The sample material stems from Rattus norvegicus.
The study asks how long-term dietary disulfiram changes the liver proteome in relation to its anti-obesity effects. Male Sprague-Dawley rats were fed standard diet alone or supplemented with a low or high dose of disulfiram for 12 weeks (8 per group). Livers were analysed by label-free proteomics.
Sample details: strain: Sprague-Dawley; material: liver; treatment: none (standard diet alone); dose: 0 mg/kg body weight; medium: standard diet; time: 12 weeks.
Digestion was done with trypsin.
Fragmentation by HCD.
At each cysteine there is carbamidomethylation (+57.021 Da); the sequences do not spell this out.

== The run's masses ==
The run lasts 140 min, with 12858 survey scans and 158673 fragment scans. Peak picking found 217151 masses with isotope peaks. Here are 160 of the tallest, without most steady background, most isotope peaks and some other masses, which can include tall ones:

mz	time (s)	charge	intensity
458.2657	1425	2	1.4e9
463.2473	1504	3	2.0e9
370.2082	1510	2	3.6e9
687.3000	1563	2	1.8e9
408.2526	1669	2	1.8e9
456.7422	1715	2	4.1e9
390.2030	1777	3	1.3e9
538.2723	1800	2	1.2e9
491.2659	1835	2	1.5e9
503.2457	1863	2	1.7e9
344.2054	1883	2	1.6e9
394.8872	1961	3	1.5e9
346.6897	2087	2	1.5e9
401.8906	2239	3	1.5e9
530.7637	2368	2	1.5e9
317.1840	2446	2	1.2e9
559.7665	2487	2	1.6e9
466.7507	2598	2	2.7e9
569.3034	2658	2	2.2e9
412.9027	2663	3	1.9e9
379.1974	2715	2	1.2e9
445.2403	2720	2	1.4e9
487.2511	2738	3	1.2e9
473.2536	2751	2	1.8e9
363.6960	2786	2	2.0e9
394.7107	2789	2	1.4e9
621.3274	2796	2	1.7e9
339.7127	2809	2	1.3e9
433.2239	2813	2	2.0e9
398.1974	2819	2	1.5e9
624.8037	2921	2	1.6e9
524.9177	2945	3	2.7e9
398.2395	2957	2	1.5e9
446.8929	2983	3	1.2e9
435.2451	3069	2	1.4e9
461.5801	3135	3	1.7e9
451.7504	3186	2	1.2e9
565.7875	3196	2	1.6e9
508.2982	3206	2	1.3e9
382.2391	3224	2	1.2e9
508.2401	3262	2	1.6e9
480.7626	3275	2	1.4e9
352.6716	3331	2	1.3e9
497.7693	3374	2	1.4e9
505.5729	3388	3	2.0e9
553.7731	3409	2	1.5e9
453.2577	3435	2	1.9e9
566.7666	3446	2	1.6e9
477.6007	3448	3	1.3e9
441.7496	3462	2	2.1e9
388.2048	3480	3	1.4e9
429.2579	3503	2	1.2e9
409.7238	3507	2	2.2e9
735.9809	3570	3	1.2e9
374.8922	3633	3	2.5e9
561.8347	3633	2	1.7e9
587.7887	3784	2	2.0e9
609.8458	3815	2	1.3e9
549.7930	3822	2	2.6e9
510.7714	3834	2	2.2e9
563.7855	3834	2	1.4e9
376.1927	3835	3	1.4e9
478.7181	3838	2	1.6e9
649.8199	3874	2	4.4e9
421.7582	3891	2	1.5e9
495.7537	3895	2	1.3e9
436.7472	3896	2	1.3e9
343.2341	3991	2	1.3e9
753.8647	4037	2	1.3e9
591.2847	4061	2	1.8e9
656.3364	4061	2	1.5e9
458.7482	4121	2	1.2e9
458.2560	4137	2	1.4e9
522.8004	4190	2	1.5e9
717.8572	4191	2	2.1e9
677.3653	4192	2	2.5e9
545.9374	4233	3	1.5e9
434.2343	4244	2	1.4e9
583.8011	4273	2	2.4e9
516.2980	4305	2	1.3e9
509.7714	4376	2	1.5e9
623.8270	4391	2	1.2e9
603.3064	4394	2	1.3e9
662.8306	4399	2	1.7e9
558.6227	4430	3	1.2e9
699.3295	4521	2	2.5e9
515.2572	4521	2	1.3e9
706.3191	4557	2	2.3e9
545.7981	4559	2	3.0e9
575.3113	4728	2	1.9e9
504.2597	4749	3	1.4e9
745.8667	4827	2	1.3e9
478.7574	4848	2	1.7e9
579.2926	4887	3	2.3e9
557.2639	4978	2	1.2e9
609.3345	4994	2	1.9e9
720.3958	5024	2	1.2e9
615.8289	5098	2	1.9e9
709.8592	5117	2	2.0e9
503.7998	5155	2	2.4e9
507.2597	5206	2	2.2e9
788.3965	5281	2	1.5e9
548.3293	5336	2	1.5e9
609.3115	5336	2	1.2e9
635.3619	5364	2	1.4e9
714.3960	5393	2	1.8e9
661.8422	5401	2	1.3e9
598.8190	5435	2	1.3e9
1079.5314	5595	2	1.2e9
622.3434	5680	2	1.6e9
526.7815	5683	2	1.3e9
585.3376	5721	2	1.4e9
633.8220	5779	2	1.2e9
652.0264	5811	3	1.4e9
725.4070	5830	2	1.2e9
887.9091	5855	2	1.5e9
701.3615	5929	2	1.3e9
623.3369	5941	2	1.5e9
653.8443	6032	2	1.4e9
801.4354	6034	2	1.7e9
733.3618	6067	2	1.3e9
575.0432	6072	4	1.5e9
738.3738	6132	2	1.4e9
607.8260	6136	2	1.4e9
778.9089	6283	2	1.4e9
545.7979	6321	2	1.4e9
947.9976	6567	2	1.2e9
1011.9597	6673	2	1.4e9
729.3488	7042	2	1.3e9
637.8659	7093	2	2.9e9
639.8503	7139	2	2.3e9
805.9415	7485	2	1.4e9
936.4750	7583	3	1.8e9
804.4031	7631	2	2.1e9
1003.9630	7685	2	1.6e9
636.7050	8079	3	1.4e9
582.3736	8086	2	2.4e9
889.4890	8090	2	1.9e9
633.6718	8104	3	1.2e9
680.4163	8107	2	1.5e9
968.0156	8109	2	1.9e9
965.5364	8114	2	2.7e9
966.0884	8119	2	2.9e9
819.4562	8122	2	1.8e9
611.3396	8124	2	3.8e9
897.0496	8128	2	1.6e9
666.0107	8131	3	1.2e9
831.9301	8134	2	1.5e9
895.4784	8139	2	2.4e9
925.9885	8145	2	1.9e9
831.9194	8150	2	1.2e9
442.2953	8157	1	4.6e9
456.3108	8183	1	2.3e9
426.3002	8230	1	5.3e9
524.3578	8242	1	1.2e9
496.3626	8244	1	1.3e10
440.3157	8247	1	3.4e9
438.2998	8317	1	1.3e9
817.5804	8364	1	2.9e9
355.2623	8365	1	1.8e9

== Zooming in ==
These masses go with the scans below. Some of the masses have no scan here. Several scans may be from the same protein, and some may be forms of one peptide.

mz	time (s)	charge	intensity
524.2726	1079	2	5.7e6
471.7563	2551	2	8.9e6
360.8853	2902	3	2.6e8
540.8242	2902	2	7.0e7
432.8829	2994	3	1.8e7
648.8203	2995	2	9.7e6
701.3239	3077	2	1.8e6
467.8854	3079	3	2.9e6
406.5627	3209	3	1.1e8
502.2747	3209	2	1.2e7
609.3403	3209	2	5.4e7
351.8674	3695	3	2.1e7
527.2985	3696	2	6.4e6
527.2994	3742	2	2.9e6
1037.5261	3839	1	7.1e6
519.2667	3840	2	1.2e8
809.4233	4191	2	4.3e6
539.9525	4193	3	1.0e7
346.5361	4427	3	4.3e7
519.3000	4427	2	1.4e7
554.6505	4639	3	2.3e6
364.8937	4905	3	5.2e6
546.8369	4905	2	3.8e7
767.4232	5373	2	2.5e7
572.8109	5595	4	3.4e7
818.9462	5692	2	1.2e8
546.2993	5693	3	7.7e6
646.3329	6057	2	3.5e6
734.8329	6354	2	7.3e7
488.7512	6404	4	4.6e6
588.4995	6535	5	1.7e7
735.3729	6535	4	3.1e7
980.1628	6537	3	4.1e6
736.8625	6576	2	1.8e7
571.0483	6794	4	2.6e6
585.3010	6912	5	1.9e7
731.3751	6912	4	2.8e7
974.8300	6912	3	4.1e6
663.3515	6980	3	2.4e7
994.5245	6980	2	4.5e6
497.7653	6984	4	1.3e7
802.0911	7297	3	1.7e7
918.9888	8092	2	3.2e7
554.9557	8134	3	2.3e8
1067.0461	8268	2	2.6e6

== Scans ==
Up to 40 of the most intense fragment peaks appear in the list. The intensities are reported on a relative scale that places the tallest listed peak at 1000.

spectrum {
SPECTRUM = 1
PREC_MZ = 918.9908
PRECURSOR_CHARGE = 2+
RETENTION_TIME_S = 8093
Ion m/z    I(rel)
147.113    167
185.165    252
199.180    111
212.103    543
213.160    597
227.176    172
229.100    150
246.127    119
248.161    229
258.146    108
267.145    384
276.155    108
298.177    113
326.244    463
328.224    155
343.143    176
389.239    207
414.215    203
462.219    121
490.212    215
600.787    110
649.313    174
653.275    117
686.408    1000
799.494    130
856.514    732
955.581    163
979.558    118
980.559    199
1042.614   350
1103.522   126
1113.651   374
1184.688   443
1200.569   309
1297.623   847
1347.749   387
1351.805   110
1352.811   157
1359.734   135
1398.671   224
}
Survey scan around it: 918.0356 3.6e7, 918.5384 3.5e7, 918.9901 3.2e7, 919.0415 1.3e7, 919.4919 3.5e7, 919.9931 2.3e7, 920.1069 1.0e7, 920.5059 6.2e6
Interpreted peaks:
686.408,y6
856.514,y8
213.160,VL internal
212.103,b3
1184.688,y12
1347.749,y13
1113.651,y11
1042.614,y10
185.165,VL-CO internal
490.212,b5
389.239,y3
343.143,b4
147.113,y1
955.581,y9
229.100,PM internal
799.494,y7
462.219,a5
653.275,b6
298.177,PTV internal
276.155,y2
258.146,y2-H2O
Candidates, best first:
#1 GGPMFYAASVGLPTVLEK, 90%
Source protein: Peroxisomal bifunctional enzyme (Ehhadh, P07896)

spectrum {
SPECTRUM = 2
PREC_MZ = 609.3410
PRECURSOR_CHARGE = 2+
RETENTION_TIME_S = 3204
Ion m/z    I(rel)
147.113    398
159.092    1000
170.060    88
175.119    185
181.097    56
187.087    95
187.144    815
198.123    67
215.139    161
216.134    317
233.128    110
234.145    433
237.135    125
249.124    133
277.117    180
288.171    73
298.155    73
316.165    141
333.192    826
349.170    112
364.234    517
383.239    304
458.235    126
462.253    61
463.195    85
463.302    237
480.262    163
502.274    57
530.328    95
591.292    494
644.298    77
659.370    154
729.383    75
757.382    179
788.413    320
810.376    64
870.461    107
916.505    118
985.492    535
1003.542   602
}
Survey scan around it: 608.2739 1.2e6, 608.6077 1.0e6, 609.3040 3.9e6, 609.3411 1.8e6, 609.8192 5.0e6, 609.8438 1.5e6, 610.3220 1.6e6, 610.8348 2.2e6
Interpreted peaks:
187.144,a2
1003.542,y8
788.413,y6
175.119,y1
215.139,b2
659.370,y5
916.505,y7
530.328,y4
502.274,y8++
Candidates, best first:
#1 TISKEEILER, 99%
Source protein: Peroxisomal bifunctional enzyme (Ehhadh, P07896)
Probable second peptide in the scan: RSVDEGLLDSK, 2+, precursor 609.82. Ions: y1 147.113, y2 234.145, y3 349.170, b4 458.235, y4 462.253, b6 644.298, b7 757.382, b8 870.461, b9 985.492

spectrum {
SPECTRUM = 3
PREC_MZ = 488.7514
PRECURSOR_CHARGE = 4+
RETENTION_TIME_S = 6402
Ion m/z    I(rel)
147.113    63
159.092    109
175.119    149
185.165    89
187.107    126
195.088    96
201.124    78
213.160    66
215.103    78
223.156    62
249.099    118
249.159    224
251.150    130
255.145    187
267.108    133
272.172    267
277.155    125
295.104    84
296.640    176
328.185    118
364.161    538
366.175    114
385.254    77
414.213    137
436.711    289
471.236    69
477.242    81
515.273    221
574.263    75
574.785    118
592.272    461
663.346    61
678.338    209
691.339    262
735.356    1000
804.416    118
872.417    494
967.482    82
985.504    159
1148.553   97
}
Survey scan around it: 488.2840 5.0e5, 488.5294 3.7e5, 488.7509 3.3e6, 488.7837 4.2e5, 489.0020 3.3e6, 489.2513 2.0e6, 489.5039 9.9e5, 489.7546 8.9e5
Interpreted peaks:
735.356,y6
364.161,b3
872.417,y7
592.272,b5
436.711,y7++
272.172,y2
691.339,b6
249.159,IY-CO internal
515.273,y4
678.338,y5
255.145,y2-NH3
296.640,b5++
985.504,y8
175.119,y1
414.213,YLH internal
267.108,EH internal
251.150,HI internal
187.107,DV-CO internal
277.155,IY internal
249.099,EH-H2O internal
328.185,IDV internal
574.785,y9++
804.416,b7
366.175,HID internal
159.092,immonium W
1148.553,y9
195.088,HG internal
185.165,VI-CO internal
967.482,b8
477.242,b4
215.103,DV internal
574.263,b5-H2O
471.236,YLHG internal
213.160,VI internal
223.156,HI-CO internal
663.346,a6
Candidates, best first:
#1 PEHIDVIYLHGYGWPR, 99%
Source protein: Peroxisomal bifunctional enzyme (Ehhadh, P07896)

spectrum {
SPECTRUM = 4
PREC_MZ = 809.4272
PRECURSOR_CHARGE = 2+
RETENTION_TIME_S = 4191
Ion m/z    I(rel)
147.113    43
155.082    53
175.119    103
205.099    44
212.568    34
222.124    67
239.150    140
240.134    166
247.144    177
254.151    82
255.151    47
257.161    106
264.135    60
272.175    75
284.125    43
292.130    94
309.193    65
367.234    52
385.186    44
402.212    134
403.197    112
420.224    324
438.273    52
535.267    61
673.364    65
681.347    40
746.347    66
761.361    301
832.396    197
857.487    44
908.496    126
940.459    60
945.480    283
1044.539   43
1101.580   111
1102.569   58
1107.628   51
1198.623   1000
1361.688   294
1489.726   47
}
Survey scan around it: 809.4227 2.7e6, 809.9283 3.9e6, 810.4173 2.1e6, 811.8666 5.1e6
Interpreted peaks:
1198.623,y11
420.224,b3
761.361,y6
1361.688,y12
945.480,y8
832.396,y7
240.134,b2-NH3
239.150,b2-H2O
402.212,b3-H2O
403.197,b3-NH3
1101.580,y10
257.161,b2
175.119,y1
292.130,QY internal
254.151,PGV internal
673.364,b6
535.267,y4
264.135,QY-CO internal
155.082,PG internal
438.273,PGVLA internal
367.234,PGVL internal
857.487,b8
1044.539,y9
681.347,y12++
Candidates, best first:
#1 KQYPGVLAPETCVR, 99%
Source protein: Peroxisomal bifunctional enzyme (Ehhadh, P07896)

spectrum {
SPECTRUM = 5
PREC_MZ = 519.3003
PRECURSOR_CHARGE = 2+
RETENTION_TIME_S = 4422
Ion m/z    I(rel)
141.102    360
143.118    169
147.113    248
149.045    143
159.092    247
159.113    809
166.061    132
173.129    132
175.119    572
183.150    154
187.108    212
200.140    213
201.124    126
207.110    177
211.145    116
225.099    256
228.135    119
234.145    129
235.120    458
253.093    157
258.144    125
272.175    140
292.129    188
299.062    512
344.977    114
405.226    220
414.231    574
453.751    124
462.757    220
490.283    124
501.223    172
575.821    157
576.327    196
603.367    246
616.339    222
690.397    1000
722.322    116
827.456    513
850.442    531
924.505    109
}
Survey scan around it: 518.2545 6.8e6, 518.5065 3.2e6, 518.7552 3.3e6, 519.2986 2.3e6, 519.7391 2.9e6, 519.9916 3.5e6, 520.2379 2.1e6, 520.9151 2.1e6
Interpreted peaks:
690.397,y6
414.231,y7++
175.119,y1
827.456,y7
603.367,y5
405.226,y7-H2O++
462.757,y8++
183.150,a2
453.751,y8-H2O++
490.283,y4
211.145,b2
924.505,y8
Candidates, best first:
#1 LPHSLAMIR, 99%
Source protein: Peroxisomal bifunctional enzyme (Ehhadh, P07896)

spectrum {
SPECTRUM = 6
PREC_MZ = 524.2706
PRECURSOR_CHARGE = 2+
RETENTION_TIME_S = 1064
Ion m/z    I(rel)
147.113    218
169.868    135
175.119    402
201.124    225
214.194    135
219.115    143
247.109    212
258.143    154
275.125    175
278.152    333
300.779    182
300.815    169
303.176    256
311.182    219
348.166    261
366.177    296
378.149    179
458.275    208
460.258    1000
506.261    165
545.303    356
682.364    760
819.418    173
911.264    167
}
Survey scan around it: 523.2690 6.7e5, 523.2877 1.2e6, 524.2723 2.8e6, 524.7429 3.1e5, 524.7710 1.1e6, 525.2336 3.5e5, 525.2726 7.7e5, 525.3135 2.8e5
Interpreted peaks:
682.364,y5
175.119,y1
545.303,y4
366.177,b3
348.166,b3-H2O
303.176,y2
201.124,a2
275.125,HH internal
819.418,y6
Candidates, best first:
#1 EVHHIEQR, 98%
Source protein: Peroxisomal bifunctional enzyme (Ehhadh, P07896)

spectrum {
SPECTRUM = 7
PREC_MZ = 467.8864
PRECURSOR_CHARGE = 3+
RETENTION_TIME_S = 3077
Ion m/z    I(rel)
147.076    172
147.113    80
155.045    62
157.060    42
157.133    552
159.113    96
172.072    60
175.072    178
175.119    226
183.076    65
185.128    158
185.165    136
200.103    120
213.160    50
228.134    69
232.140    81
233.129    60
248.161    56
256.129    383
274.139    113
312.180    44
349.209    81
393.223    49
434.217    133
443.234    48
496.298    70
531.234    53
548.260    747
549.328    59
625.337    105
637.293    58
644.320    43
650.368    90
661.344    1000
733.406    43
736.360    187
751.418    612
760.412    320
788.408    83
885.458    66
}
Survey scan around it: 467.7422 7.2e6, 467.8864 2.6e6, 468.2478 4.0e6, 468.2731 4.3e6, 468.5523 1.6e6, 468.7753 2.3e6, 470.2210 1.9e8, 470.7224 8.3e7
Interpreted peaks:
175.119,y1
625.337,y5
788.408,y6
496.298,y4
885.458,y7
155.045,b2-NH3
172.072,b2
443.234,y7++
312.180,y2
Candidates, best first:
#1 GNEDTPYEAIHR, 90%
Source protein: 3 beta-hydroxysteroid dehydrogenase type 7 (Hsd3b7, O35048)

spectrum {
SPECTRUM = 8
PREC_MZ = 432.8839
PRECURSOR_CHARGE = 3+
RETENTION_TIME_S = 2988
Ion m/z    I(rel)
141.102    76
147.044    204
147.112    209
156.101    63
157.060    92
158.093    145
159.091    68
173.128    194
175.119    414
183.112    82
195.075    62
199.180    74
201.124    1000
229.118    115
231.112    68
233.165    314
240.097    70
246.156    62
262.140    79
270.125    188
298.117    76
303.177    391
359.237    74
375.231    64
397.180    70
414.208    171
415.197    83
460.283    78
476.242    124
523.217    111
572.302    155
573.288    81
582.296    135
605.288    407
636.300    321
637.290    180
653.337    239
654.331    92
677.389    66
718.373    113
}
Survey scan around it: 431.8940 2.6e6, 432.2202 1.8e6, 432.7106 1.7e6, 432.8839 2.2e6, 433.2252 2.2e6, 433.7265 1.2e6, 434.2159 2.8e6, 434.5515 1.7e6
Interpreted peaks:
636.300,y7-NH3
653.337,y7
147.112,y1
582.296,y6
298.117,b2-H2O
159.091,immonium W
Candidates, best first:
#1 EWQSLAGPHGSK, 90%
Source protein: Peroxisomal bifunctional enzyme (Ehhadh, P07896)

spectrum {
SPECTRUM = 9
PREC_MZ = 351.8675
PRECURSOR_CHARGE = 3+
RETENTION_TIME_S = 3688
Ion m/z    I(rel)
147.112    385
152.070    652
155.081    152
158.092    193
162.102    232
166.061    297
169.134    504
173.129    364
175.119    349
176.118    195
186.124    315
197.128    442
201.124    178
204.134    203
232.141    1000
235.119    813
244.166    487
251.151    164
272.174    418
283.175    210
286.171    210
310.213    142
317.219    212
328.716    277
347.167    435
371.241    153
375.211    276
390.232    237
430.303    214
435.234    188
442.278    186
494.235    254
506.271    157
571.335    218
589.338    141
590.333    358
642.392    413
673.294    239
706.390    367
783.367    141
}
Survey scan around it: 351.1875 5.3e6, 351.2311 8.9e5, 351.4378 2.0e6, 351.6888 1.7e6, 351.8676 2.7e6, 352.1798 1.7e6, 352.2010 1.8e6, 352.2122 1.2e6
Compared with scan 5, this peptide measures about 15.99 Da heavier. The peaks in common include that scan's y1. Shifted by that mass: scan 5's y4 to 506.271, y6 to 706.390.
Interpreted peaks:
642.392,y6-CH4SO
706.390,y6
175.119,y1
158.092,y1-NH3
435.234,b4
442.278,y4-CH4SO
506.271,y4
371.241,y3-CH4SO
Candidates, best first:
#1 LPHSLAM[Oxidation]IR, 90%
Source protein: Peroxisomal bifunctional enzyme (Ehhadh, P07896)

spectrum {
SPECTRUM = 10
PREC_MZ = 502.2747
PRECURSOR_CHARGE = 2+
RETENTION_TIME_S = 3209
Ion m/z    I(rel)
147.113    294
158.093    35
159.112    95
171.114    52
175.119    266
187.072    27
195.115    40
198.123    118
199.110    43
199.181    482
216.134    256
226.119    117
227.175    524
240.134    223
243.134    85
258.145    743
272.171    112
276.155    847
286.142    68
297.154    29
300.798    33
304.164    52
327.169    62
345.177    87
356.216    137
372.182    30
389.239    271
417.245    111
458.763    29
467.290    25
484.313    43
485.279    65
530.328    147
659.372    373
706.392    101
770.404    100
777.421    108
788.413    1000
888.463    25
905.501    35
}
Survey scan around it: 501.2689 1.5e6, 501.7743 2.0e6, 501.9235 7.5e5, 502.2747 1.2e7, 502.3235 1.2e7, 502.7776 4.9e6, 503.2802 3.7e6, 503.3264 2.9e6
Relative to scan 2, this peptide measures about 214.13 Da lighter. The two peak together, so the shorter may have broken off the longer in the ion source. The peaks in common include that scan's y1, y4, y5 and y6.
Interpreted peaks:
788.413,y6
659.372,y5
175.119,y1
216.134,b2
530.328,y4
356.216,EIL internal
198.123,b2-H2O
417.245,y3
770.404,y6-H2O
345.177,b3
327.169,b3-H2O
304.164,y2
199.110,b2-NH3
158.093,y1-NH3
458.763,y7++
Candidates, best first:
#1 SKEEILER, 99%
Source protein: Peroxisomal bifunctional enzyme (Ehhadh, P07896)

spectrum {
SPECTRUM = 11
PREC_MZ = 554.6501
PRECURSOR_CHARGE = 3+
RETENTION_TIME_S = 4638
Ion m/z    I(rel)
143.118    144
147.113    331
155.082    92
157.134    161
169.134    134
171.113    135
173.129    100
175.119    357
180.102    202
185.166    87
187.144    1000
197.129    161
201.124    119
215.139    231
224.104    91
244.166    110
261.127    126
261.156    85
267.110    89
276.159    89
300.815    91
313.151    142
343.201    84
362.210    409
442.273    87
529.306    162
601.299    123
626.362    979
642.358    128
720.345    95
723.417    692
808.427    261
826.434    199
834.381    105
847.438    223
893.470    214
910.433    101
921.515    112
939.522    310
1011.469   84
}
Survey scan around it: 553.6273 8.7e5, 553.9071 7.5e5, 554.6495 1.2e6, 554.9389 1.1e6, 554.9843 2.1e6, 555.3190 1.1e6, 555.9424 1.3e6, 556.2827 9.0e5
Interpreted peaks:
187.144,LT-CO internal
626.362,y6
723.417,y7
362.210,y7++
175.119,y1
939.522,b10
808.427,b9-H2O
215.139,LT internal
826.434,b9
529.306,y5
197.129,PV internal
143.118,GL-CO internal
171.113,GL internal
169.134,PV-CO internal
642.358,b7
201.124,SL internal
921.515,b10-H2O
173.129,SL-CO internal
155.082,GP internal
Candidates, best first:
#1 KGQGLTGPSLPPGTPVR, 90%
Source protein: Peroxisomal bifunctional enzyme (Ehhadh, P07896)

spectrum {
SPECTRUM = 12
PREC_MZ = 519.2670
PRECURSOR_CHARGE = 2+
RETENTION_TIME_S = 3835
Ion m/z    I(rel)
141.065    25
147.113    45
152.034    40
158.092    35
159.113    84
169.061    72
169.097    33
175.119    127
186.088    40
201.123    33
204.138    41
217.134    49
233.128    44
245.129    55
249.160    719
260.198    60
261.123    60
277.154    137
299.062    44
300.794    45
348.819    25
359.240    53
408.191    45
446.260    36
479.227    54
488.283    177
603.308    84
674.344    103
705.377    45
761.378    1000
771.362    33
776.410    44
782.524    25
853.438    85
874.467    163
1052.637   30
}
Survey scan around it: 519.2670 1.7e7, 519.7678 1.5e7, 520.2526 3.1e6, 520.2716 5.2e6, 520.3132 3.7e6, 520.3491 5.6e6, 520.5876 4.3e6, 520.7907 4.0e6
Interpreted peaks:
761.378,y7
249.160,a2
488.283,y4
874.467,y8
277.154,b2
175.119,y1
674.344,y6
603.308,y5
359.240,y3
158.092,y1-NH3
201.123,LS internal
Candidates, best first:
#1 YLSADEALR, 99%
Source protein: Peroxisomal bifunctional enzyme (Ehhadh, P07896)

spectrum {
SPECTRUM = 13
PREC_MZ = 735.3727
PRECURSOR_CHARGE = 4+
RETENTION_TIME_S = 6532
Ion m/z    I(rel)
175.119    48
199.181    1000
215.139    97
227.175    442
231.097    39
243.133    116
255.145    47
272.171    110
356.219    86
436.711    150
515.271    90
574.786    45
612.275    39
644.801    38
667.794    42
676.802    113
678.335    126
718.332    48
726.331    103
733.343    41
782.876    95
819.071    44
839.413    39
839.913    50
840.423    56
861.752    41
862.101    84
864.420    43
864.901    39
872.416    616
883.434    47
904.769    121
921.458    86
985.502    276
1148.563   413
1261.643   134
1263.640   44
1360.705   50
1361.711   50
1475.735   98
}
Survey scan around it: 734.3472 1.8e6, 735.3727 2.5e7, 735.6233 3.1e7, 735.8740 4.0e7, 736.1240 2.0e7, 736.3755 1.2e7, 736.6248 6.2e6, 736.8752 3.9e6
Relative to scan 3, this peptide measures about 986.49 Da heavier. The peaks in common include that scan's y2, y4, y5, y7, y7++, y8, y9 and y9++.
Interpreted peaks:
199.181,a2
872.416,y7
227.175,b2
1148.563,y9
985.502,y8
436.711,y7++
1261.643,y10
678.335,y5
904.769,y23+++
243.133,LE internal
272.171,y2
1475.735,y12
215.139,LE-CO internal
515.271,y4
356.219,b3
1361.711,y11 isotope
1360.705,y11
839.913,b15++ isotope
718.332,y6-NH3
175.119,y1
255.145,y2-NH3
574.786,y9++
861.752,y22+++
839.413,b15++
Candidates, best first:
#1 ILEEGM[Oxidation]AARPEHIDVIYLHGYGWPR, 99%
Source protein: Peroxisomal bifunctional enzyme (Ehhadh, P07896)

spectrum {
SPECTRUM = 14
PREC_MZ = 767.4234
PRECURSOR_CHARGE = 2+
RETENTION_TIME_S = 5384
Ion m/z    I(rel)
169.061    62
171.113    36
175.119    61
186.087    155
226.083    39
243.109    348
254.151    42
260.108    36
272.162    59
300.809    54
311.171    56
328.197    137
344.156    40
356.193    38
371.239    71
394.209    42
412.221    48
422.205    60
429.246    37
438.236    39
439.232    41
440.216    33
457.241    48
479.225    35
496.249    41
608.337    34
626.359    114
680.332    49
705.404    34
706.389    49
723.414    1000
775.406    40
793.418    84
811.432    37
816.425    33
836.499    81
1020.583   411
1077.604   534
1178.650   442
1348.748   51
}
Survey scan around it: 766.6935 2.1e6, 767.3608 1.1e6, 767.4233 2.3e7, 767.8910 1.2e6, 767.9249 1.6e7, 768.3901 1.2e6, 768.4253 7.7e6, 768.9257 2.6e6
Relative to scan 11, this peptide measures about 128.10 Da lighter. The peaks in common include scan 11's y1, y6 and y7. Shifted by that mass: that scan's b10 to 811.432 (b9 here).
Interpreted peaks:
723.414,y7
1077.604,y11
1178.650,y12
1020.583,y10
243.109,b3
186.087,b2
328.197,a4
626.359,y6
793.418,b9-H2O
836.499,y8
371.239,y3
169.061,b2-NH3
175.119,y1
272.162,GLT internal
1348.748,y14
680.332,b8-H2O
706.389,y7-NH3
457.241,b5
254.151,GLT-H2O internal
496.249,b6-H2O
439.232,b5-H2O
226.083,b3-NH3
356.193,b4
811.432,b9
429.246,a5
171.113,GL internal
705.404,y7-H2O
440.216,b5-NH3
Candidates, best first:
#1 GQGLTGPSLPPGTPVR, 99%
Source protein: Peroxisomal bifunctional enzyme (Ehhadh, P07896)

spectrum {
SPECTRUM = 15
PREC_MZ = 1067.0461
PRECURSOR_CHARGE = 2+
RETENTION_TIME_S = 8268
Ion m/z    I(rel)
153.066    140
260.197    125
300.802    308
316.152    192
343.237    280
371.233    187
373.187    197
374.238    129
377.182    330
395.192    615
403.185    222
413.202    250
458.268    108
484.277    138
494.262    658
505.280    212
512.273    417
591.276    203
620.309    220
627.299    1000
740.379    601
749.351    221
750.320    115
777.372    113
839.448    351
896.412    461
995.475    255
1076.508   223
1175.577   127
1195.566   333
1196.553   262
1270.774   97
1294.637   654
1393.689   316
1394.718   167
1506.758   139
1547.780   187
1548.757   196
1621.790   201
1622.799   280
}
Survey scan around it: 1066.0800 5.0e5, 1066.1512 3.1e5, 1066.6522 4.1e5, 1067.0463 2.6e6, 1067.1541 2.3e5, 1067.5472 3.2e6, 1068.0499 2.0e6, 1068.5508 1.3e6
Interpreted peaks:
627.299,b6
494.262,b5-H2O
1294.637,y11
395.192,b4-H2O
740.379,b7
896.412,y7
512.273,b5
839.448,b8
1195.566,y10
1393.689,y12
1622.799,y14 isotope
995.475,y8
413.202,b4
749.351,y6
620.309,y5
505.280,y4
1621.790,y14
316.152,TVD internal
1506.758,y13
484.277,a5
374.238,y3
260.197,y2
Candidates, best first:
#1 [Glu->pyro-Glu]-ELSTVDLVVEAVFEDMNLK, 75%
#2 something else, 25%
Source protein: Peroxisomal bifunctional enzyme (Ehhadh, P07896), if the peptide is right

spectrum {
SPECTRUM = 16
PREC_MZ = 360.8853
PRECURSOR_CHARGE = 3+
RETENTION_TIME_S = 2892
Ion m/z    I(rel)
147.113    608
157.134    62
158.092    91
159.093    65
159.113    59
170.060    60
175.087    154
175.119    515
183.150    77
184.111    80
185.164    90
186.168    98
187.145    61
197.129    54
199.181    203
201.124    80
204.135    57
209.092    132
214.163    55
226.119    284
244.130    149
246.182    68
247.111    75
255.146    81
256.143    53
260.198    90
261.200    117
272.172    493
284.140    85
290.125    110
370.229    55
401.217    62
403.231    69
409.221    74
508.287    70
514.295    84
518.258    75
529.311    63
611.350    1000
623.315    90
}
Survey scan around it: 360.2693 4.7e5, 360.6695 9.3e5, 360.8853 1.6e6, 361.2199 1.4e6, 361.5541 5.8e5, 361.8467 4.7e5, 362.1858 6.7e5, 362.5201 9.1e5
Interpreted peaks:
611.350,y5
175.119,y1
272.172,y2
199.181,a2
244.130,DK internal
158.092,y1-NH3
514.295,y4
255.146,y2-NH3
401.217,y3
370.229,y6++
Candidates, best first:
#1 IIDKPIEPR, 99%
Source protein: Peroxisomal bifunctional enzyme (Ehhadh, P07896)

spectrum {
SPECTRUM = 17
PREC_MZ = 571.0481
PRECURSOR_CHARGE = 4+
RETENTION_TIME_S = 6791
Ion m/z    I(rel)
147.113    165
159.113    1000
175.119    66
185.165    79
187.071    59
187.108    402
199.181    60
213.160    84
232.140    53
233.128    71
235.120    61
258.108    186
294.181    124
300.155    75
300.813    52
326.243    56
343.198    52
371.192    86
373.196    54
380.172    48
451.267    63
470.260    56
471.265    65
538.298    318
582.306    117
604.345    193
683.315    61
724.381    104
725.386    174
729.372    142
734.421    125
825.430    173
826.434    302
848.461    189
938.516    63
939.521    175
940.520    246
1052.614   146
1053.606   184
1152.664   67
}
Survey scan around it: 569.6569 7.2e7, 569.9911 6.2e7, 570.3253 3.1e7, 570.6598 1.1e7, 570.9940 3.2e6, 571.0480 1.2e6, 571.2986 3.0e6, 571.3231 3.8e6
Interpreted peaks:
825.430,y6-NH3
729.372,y5
582.306,y4
175.119,y1
451.267,y3
683.315,b6
235.120,b2
380.172,b3-H2O
Candidates, best first:
#1 HPYEVGIKEEEKLFMYLR, 90%
Source protein: Peroxisomal bifunctional enzyme (Ehhadh, P07896)

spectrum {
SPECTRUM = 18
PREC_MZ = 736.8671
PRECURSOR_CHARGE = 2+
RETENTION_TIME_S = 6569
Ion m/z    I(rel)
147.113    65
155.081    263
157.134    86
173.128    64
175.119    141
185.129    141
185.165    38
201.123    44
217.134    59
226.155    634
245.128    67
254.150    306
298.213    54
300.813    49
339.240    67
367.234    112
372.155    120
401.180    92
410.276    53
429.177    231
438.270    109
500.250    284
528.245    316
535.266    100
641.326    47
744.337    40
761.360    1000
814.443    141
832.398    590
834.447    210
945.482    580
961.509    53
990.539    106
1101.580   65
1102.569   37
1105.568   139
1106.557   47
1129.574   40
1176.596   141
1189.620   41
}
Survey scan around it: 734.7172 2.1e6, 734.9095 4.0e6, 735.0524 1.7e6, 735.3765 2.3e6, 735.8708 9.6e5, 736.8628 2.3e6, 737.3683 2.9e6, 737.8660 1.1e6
Against scan 4, the neutral mass is about 145.12 Da lighter. The peaks in common include that scan's y1, y4, y6, y7, y8 and y10. Moved by the same mass: scan 4's b6 to 528.245 (b5 here).
Interpreted peaks:
761.360,y6
832.398,y7
945.482,y8
528.245,b5
254.150,PGV internal
500.250,a5
155.081,PG internal
429.177,b4
175.119,y1
372.155,b3
367.234,PGVL internal
438.270,PGVLA internal
535.266,y4
401.180,a4
1101.580,y10
641.326,b6
744.337,y6-NH3
Candidates, best first:
#1 [Gln->pyro-Glu]-QYPGVLAPETCVR, 99%
Source protein: Peroxisomal bifunctional enzyme (Ehhadh, P07896)
Probable second peptide in the scan: LALADGVTMQVTVR, 2+, precursor 737.41. Ions: b2 185.129, b3 298.213, y7 834.447, y9 990.539, y10 1105.568

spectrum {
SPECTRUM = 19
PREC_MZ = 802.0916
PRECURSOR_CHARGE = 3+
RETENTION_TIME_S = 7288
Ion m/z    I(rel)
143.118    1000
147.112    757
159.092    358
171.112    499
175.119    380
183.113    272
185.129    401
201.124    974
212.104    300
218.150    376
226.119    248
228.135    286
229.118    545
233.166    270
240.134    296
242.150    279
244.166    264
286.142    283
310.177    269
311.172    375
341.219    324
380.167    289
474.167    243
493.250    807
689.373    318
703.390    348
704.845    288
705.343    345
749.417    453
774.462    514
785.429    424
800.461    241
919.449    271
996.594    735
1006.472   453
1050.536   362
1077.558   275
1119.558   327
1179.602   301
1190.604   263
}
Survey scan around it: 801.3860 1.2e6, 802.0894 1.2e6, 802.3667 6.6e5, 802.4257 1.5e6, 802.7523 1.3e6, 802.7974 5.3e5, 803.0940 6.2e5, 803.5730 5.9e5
Interpreted peaks:
201.124,y2-NH3
147.112,y1
996.594,b9
749.417,y7
218.150,y2
1050.536,y10
705.343,y13++ isotope
704.845,y13++
233.166,a2
474.167,PNM[Oxidation]D internal
Candidates, best first:
#1 IFNKPVPSLPNM[Oxidation]DSVFAEAIAK, 60%
#2 something else, 40%
Source protein: Peroxisomal bifunctional enzyme (Ehhadh, P07896), if the peptide is right

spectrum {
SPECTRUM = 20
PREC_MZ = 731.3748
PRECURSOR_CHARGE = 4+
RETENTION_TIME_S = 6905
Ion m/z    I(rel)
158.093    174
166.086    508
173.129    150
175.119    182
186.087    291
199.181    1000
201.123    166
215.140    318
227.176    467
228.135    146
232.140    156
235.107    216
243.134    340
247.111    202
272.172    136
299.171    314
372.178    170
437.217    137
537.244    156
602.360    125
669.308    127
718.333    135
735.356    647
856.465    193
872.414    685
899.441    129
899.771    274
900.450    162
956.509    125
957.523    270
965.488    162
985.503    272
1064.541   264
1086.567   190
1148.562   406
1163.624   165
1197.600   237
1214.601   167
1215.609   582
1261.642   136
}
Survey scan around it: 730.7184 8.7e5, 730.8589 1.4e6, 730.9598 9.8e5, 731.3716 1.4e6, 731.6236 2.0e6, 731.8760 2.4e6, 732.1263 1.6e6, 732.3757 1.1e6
Against scan 13, the neutral mass is about 15.99 Da lighter. Shared peaks include that scan's b2, y1, y2, y7, y8, y9 and y10. Moved by the same mass, divided by the ion's charge: scan 13's y23+++ to 899.441.
Interpreted peaks:
199.181,a2
872.414,y7
735.356,y6
227.176,b2
1148.562,y9
243.134,LE internal
215.140,LE-CO internal
899.771,y23+++ isotope
985.503,y8
1197.600,b11
175.119,y1
158.093,y1-NH3
372.178,LEE internal
1261.642,y10
272.172,y2
718.333,y6-NH3
899.441,y23+++
Candidates, best first:
#1 ILEEGMAARPEHIDVIYLHGYGWPR, 90%
Source protein: Peroxisomal bifunctional enzyme (Ehhadh, P07896)

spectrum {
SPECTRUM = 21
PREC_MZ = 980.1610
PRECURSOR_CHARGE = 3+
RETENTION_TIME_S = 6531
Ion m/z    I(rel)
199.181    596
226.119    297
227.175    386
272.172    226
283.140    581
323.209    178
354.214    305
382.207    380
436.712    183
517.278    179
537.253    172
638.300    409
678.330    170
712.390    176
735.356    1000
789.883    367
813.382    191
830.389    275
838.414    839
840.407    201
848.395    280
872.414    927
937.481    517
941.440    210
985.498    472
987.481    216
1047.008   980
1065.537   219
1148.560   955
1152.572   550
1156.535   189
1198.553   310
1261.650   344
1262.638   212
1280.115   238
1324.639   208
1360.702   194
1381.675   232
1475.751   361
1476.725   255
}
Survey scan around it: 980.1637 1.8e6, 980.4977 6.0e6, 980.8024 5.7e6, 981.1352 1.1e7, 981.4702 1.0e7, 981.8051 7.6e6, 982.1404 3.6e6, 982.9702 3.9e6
The same neutral mass as scan 13, at another charge and at about the same time. Recurring here: that scan's y5, y7, y7++, y8, y9, y10, y11 and y12.
Interpreted peaks:
735.356,y6
1148.560,y9
872.414,y7
199.181,a2
985.498,y8
227.175,b2
789.883,b14++
1475.751,y12
1261.650,y10
272.172,y2
987.481,b9
1360.702,y11
813.382,b8-H2O
436.712,y7++
678.330,y5
Candidates, best first:
#1 ILEEGM[Oxidation]AARPEHIDVIYLHGYGWPR, 90%
Source protein: Peroxisomal bifunctional enzyme (Ehhadh, P07896)
Probable second peptide in the scan: GPQVYTMAPPKEEMTQSQVSITCMVK, 3+, precursor 980.80. Ions: b3 283.140, b4 382.207, y4 537.253, y5 638.300, y7 838.414, b8 848.395, y8 937.481, y9 1065.537, y10 1152.572, y12 1381.675

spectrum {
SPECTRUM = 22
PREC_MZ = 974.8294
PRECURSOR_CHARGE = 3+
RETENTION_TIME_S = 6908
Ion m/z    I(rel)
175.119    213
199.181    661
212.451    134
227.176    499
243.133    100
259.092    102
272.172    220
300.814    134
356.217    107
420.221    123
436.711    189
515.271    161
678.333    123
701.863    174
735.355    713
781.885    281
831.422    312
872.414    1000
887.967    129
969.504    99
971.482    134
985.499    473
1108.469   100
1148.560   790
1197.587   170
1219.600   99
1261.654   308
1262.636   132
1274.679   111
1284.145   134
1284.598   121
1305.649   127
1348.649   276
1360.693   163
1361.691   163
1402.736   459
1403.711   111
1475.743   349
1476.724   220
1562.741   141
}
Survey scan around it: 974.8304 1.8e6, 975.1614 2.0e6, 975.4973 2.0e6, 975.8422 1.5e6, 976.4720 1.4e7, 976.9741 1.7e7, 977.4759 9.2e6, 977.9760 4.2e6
The same neutral mass as scan 20, in a different charge state and at about the same time. The peaks in common include scan 20's b11, y1, y2, y6, y7, y8, y9 and y10.
Interpreted peaks:
872.414,y7
1148.560,y9
735.355,y6
199.181,a2
227.176,b2
985.499,y8
1475.743,y12
831.422,b15++
1261.654,y10
781.885,b14++
1348.649,y23++
272.172,y2
175.119,y1
436.711,y7++
1197.587,b11
1360.693,y11
1361.691,y11 isotope
515.271,y4
1562.741,b14
971.482,b9
1284.145,y22++
887.967,b16++
678.333,y5
356.217,b3
259.092,EE internal
243.133,LE internal
969.504,b17++
1219.600,y21++
Candidates, best first:
#1 ILEEGMAARPEHIDVIYLHGYGWPR, 99%
Source protein: Peroxisomal bifunctional enzyme (Ehhadh, P07896)

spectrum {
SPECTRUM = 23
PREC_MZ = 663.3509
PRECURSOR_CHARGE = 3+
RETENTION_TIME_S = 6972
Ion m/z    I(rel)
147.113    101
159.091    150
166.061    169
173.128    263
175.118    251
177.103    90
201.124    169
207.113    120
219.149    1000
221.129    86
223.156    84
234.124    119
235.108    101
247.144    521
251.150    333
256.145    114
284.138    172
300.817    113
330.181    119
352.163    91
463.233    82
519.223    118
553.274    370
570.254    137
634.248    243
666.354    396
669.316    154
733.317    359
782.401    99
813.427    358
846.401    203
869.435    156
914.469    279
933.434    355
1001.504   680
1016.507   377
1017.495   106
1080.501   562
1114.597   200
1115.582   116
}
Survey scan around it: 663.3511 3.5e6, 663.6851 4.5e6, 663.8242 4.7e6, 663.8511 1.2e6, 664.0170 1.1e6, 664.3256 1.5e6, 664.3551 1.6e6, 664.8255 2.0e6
Interpreted peaks:
1001.504,y8
666.354,y5
553.274,y4
813.427,y6
251.150,b2
914.469,y7
175.118,y1
1114.597,y9
869.435,y14++
159.091,immonium W
223.156,a2
Candidates, best first:
#1 IHKPDPWLSTFLSQYR, 99%
Source protein: Peroxisomal bifunctional enzyme (Ehhadh, P07896)

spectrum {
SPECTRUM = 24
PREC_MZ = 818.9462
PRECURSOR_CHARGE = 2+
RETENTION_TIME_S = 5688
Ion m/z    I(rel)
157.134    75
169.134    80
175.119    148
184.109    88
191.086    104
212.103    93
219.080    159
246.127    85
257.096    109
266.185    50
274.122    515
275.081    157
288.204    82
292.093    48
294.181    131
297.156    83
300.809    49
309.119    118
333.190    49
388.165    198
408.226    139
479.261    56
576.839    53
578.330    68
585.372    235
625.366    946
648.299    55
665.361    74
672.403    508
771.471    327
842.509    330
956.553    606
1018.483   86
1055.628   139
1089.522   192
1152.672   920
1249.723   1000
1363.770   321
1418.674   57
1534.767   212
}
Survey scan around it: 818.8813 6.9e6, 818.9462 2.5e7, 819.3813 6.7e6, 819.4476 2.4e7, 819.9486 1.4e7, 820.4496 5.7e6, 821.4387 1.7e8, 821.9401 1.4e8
Interpreted peaks:
1249.723,y12
625.366,y12++
1152.672,y11
956.553,y9
274.122,b2
672.403,y6
842.509,y8
771.471,y7
1363.770,y13
585.372,y5
388.165,b3
275.081,CN internal
175.119,y1
1055.628,y10
408.226,NPPV internal
294.181,PPV internal
212.103,NP internal
184.109,NP-CO internal
246.127,a2
288.204,y2
578.330,PPVNAV internal
479.261,PPVNA internal
576.839,y11++
Candidates, best first:
#1 LCNPPVNAVSPTVIR, 99%
Source protein: Peroxisomal bifunctional enzyme (Ehhadh, P07896)
Probable second peptide in the scan: M[Oxidation]ATEVAADALGEEWK, 2+, precursor 818.88. Ions: b2 219.080, y2 333.190, y5 648.299, y9 1018.483, y10 1089.522, y13 1418.674

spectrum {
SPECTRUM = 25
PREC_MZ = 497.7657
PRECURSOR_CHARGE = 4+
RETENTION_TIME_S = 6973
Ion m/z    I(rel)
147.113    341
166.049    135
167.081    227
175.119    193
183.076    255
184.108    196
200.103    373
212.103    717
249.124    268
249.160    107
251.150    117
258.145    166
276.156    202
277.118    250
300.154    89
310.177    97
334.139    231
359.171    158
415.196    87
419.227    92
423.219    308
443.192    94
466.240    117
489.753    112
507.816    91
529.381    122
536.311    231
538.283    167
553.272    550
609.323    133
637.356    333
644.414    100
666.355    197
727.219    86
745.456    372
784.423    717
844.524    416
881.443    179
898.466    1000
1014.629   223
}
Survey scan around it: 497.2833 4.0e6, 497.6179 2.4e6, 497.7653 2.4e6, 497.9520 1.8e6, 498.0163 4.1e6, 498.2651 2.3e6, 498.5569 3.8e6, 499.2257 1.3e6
Same neutral mass as scan 23, at another charge and at about the same time. Recurring here: that scan's b2, y1, y4 and y5.
Interpreted peaks:
898.466,b15-H2O++
553.272,y4
666.355,y5
175.119,y1
251.150,b2
466.240,y3
Candidates, best first:
#1 IHKPDPWLSTFLSQYR, 90%
Source protein: Peroxisomal bifunctional enzyme (Ehhadh, P07896)

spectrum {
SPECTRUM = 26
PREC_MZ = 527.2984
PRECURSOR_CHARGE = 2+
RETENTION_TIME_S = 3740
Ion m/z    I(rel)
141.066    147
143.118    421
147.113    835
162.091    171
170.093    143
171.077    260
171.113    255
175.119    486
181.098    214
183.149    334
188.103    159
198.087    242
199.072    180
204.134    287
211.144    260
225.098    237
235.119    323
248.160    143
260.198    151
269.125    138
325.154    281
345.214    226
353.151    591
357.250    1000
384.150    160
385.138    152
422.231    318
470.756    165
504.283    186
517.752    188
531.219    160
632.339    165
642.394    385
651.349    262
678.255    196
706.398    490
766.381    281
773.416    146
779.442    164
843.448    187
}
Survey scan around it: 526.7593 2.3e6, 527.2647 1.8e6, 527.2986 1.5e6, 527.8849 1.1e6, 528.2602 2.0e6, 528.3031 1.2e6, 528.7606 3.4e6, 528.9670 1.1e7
Relative to scan 5, the neutral mass is about 16.00 Da heavier. Recurring here: scan 5's b2 and y1. Shifted by that mass, divided by the ion's charge: that scan's y6 to 706.398, y7 to 843.448, y7++ to 422.231, y8++ to 470.756.
Interpreted peaks:
706.398,y6
175.119,y1
642.394,y6-CH4SO
183.149,a2
422.231,y7++
766.381,b7
211.144,b2
843.448,y7
470.756,y8++
Candidates, best first:
#1 LPHSLAM[Oxidation]IR, 99%
Source protein: Peroxisomal bifunctional enzyme (Ehhadh, P07896)

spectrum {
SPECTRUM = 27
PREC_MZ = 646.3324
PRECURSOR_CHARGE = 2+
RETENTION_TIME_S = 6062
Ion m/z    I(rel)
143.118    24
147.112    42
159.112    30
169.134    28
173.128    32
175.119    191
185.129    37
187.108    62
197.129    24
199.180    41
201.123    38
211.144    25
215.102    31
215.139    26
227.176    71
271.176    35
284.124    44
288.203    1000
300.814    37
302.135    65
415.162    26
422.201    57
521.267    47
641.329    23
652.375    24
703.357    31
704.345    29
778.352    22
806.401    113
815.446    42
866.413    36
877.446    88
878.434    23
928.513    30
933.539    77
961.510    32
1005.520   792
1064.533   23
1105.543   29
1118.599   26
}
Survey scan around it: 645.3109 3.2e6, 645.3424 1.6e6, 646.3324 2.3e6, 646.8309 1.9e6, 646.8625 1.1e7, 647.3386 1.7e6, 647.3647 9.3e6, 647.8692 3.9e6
Interpreted peaks:
806.401,y7
877.446,y8
302.135,b3
187.108,b2
422.201,y3
521.267,y4
284.124,b3-H2O
147.112,y1
159.112,a2
1105.543,y10
Candidates, best first:
#1 VSDLAGLDVGW[Dioxidation]K, 85%
#2 something else, 15%
Source protein: Peroxisomal bifunctional enzyme (Ehhadh, P07896)

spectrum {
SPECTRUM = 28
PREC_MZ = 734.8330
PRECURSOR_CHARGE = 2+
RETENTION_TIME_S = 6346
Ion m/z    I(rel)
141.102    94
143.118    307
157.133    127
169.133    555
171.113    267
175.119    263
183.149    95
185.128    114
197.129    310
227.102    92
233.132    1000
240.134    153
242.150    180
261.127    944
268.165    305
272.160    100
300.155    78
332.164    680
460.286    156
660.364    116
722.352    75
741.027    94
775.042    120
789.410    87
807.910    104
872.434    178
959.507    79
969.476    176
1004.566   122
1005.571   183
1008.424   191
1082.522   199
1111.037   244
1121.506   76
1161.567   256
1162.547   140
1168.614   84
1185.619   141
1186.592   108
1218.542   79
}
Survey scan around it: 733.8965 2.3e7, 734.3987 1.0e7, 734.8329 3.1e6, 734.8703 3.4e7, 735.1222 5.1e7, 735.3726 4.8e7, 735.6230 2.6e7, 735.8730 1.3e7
Interpreted peaks:
175.119,y1
1008.424,y9
1218.542,y11
1121.506,y10
Candidates, best first:
#1 YSPLGDMLCEAGR, 90%
Source protein: Peroxisomal bifunctional enzyme (Ehhadh, P07896)

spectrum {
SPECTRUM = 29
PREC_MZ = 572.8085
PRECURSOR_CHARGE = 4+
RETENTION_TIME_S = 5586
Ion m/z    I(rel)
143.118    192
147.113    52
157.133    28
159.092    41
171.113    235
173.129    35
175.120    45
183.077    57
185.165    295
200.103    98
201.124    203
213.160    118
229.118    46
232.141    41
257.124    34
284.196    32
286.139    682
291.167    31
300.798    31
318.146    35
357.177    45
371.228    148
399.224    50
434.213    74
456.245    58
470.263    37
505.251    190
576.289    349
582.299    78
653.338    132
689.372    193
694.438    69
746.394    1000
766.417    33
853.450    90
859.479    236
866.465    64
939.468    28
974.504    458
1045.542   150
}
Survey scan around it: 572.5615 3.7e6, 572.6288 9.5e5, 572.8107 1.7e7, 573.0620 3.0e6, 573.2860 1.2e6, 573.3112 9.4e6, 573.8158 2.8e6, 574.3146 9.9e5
Against scan 8, the neutral mass is about 991.58 Da heavier. Shared peaks include that scan's y1, y6 and y7.
Interpreted peaks:
185.165,a2
653.338,y7
213.160,b2
853.450,y9
582.299,y6
866.465,y16++
147.113,y1
159.092,immonium W
470.263,b5
766.417,y8
284.196,b3
291.167,y3
Candidates, best first:
#1 LVAQ[Deamidated]GSPPLKEWQSLAGPHGSK, 55%
#2 LVAQGSPPLKEWQSLAGPHGSK selected as M+1, 30%
Either deamidation, or the instrument picked a heavier isotope.
Source protein: Peroxisomal bifunctional enzyme (Ehhadh, P07896)

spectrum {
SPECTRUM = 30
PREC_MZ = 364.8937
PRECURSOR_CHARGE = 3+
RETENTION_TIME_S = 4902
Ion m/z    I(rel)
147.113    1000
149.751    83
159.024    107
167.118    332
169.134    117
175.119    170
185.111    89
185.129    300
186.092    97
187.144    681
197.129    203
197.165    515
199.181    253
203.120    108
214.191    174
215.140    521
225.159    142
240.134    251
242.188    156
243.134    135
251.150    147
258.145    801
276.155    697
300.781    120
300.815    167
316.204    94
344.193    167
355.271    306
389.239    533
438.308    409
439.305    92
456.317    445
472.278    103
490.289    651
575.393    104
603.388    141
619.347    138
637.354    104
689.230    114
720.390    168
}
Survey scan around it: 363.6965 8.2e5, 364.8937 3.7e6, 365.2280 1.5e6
Interpreted peaks:
147.113,y1
258.145,y2-H2O
276.155,y2
187.144,IT-CO internal
490.289,y4
389.239,y3
215.140,IT internal
456.317,b4
438.308,b4-H2O
355.271,b3
197.129,IT-H2O internal
214.191,a2
720.390,y6-H2O
242.188,b2
225.159,b2-NH3
603.388,b5
619.347,y5-H2O
243.134,LE internal
169.134,b3-H2O++
575.393,a5
637.354,y5
472.278,y4-H2O
Candidates, best first:
#1 KIITFTLEK, 99%
Source protein: Peroxisomal bifunctional enzyme (Ehhadh, P07896)

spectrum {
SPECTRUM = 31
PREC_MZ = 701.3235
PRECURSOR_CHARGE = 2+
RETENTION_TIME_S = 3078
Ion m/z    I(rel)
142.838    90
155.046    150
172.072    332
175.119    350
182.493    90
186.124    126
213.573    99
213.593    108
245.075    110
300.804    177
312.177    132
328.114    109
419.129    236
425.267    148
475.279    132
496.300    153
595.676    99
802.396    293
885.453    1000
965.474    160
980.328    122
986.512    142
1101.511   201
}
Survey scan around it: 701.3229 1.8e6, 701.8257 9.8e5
The same neutral mass as scan 7, in a different charge state and at about the same time. Shared peaks include scan 7's b2, y1, y2, y4 and y7.
Interpreted peaks:
885.453,y7
175.119,y1
172.072,b2
1101.511,y9
496.300,y4
155.046,b2-NH3
425.267,y3
986.512,y8
312.177,y2
245.075,ED internal
Candidates, best first:
#1 GNEDTPYEAIHR, 99%
Source protein: 3 beta-hydroxysteroid dehydrogenase type 7 (Hsd3b7, O35048)

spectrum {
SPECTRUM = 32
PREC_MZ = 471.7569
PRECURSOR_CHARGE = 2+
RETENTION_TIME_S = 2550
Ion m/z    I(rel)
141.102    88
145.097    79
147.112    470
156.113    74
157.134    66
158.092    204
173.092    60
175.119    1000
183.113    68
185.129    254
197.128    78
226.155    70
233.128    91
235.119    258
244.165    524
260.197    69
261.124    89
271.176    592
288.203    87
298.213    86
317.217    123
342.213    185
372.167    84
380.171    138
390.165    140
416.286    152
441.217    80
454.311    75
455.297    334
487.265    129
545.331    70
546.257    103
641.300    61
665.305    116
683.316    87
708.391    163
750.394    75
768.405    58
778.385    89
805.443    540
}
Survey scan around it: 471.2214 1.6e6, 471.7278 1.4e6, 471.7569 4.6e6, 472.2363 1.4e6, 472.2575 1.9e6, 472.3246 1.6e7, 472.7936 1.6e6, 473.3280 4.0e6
Interpreted peaks:
805.443,y7
147.112,y1
235.119,b2
708.391,y6
416.286,y4
390.165,PYE internal
380.171,b3-H2O
317.217,y3
665.305,b6-H2O
546.257,PYEVG internal
778.385,b7-H2O
683.316,b6
545.331,y5
260.197,y2
Candidates, best first:
#1 HPYEVGIK, 99%
Source protein: Peroxisomal bifunctional enzyme (Ehhadh, P07896)

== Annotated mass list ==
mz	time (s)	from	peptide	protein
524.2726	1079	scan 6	EVHHIEQR	Ehhadh
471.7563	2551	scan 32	HPYEVGIK	Ehhadh
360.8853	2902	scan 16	IIDKPIEPR	Ehhadh
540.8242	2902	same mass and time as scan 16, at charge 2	IIDKPIEPR	Ehhadh
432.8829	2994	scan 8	EWQSLAGPHGSK	Ehhadh
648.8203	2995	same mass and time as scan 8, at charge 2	EWQSLAGPHGSK	Ehhadh
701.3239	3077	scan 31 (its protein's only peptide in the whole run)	GNEDTPYEAIHR	Hsd3b7 (rests on one peptide)
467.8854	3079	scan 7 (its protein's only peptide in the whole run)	GNEDTPYEAIHR	Hsd3b7 (rests on one peptide)
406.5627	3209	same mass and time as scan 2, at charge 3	TISKEEILER	Ehhadh
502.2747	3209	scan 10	SKEEILER	Ehhadh
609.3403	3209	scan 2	TISKEEILER	Ehhadh
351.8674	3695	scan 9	LPHSLAM[Oxidation]IR	Ehhadh
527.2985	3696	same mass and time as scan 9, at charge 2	LPHSLAM[Oxidation]IR	Ehhadh
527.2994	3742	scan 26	LPHSLAM[Oxidation]IR	Ehhadh
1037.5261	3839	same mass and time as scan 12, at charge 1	YLSADEALR	Ehhadh
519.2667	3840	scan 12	YLSADEALR	Ehhadh
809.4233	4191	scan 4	KQYPGVLAPETCVR	Ehhadh
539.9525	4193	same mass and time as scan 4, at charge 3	KQYPGVLAPETCVR	Ehhadh
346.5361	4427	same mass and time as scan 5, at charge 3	LPHSLAMIR	Ehhadh
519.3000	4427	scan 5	LPHSLAMIR	Ehhadh
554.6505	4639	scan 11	KGQGLTGPSLPPGTPVR	Ehhadh
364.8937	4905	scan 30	KIITFTLEK	Ehhadh
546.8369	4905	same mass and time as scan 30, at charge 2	KIITFTLEK	Ehhadh
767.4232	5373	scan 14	GQGLTGPSLPPGTPVR	Ehhadh
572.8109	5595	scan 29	LVAQ[Deamidated]GSPPLKEWQSLAGPHGSK (uncertain)	Ehhadh
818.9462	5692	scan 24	LCNPPVNAVSPTVIR	Ehhadh
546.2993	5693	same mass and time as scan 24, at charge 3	LCNPPVNAVSPTVIR	Ehhadh
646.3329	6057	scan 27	VSDLAGLDVGW[Dioxidation]K	Ehhadh
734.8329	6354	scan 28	YSPLGDMLCEAGR	Ehhadh
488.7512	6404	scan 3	PEHIDVIYLHGYGWPR	Ehhadh
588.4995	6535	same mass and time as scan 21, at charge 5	ILEEGM[Oxidation]AARPEHIDVIYLHGYGWPR	Ehhadh
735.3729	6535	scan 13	ILEEGM[Oxidation]AARPEHIDVIYLHGYGWPR	Ehhadh
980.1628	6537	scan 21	ILEEGM[Oxidation]AARPEHIDVIYLHGYGWPR	Ehhadh
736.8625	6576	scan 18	[Gln->pyro-Glu]-QYPGVLAPETCVR	Ehhadh
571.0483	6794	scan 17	HPYEVGIKEEEKLFMYLR	Ehhadh
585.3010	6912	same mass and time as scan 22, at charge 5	ILEEGMAARPEHIDVIYLHGYGWPR	Ehhadh
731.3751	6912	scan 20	ILEEGMAARPEHIDVIYLHGYGWPR	Ehhadh
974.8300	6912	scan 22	ILEEGMAARPEHIDVIYLHGYGWPR	Ehhadh
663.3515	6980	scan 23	IHKPDPWLSTFLSQYR	Ehhadh
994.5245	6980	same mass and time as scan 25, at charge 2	IHKPDPWLSTFLSQYR	Ehhadh
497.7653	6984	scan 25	IHKPDPWLSTFLSQYR	Ehhadh
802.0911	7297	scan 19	IFNKPVPSLPNM[Oxidation]DSVFAEAIAK (uncertain)	Ehhadh, if the peptide is right
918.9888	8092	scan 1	GGPMFYAASVGLPTVLEK	Ehhadh
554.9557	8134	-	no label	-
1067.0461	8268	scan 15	[Glu->pyro-Glu]-ELSTVDLVVEAVFEDMNLK (uncertain)	Ehhadh, if the peptide is right

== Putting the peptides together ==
- Scans 1, 2, 3, 4, 5, 6, 8, 9, 10, 11, 12, 13, 14, 16, 17, 18, 20, 21, 22, 23, 24, 25, 26, 27, 28, 29, 30 and 32: 22 peptides of Peroxisomal bifunctional enzyme (Ehhadh, P07896). These scans cover residues 7-30, 156-164, 187-195, 221-234, 242-259, 337-345, 520-531, 534-550, 557-569, 588-621, 633-657, 660-677 and 700-721 of its 722 residues. Scans 15 and 19 may belong here too.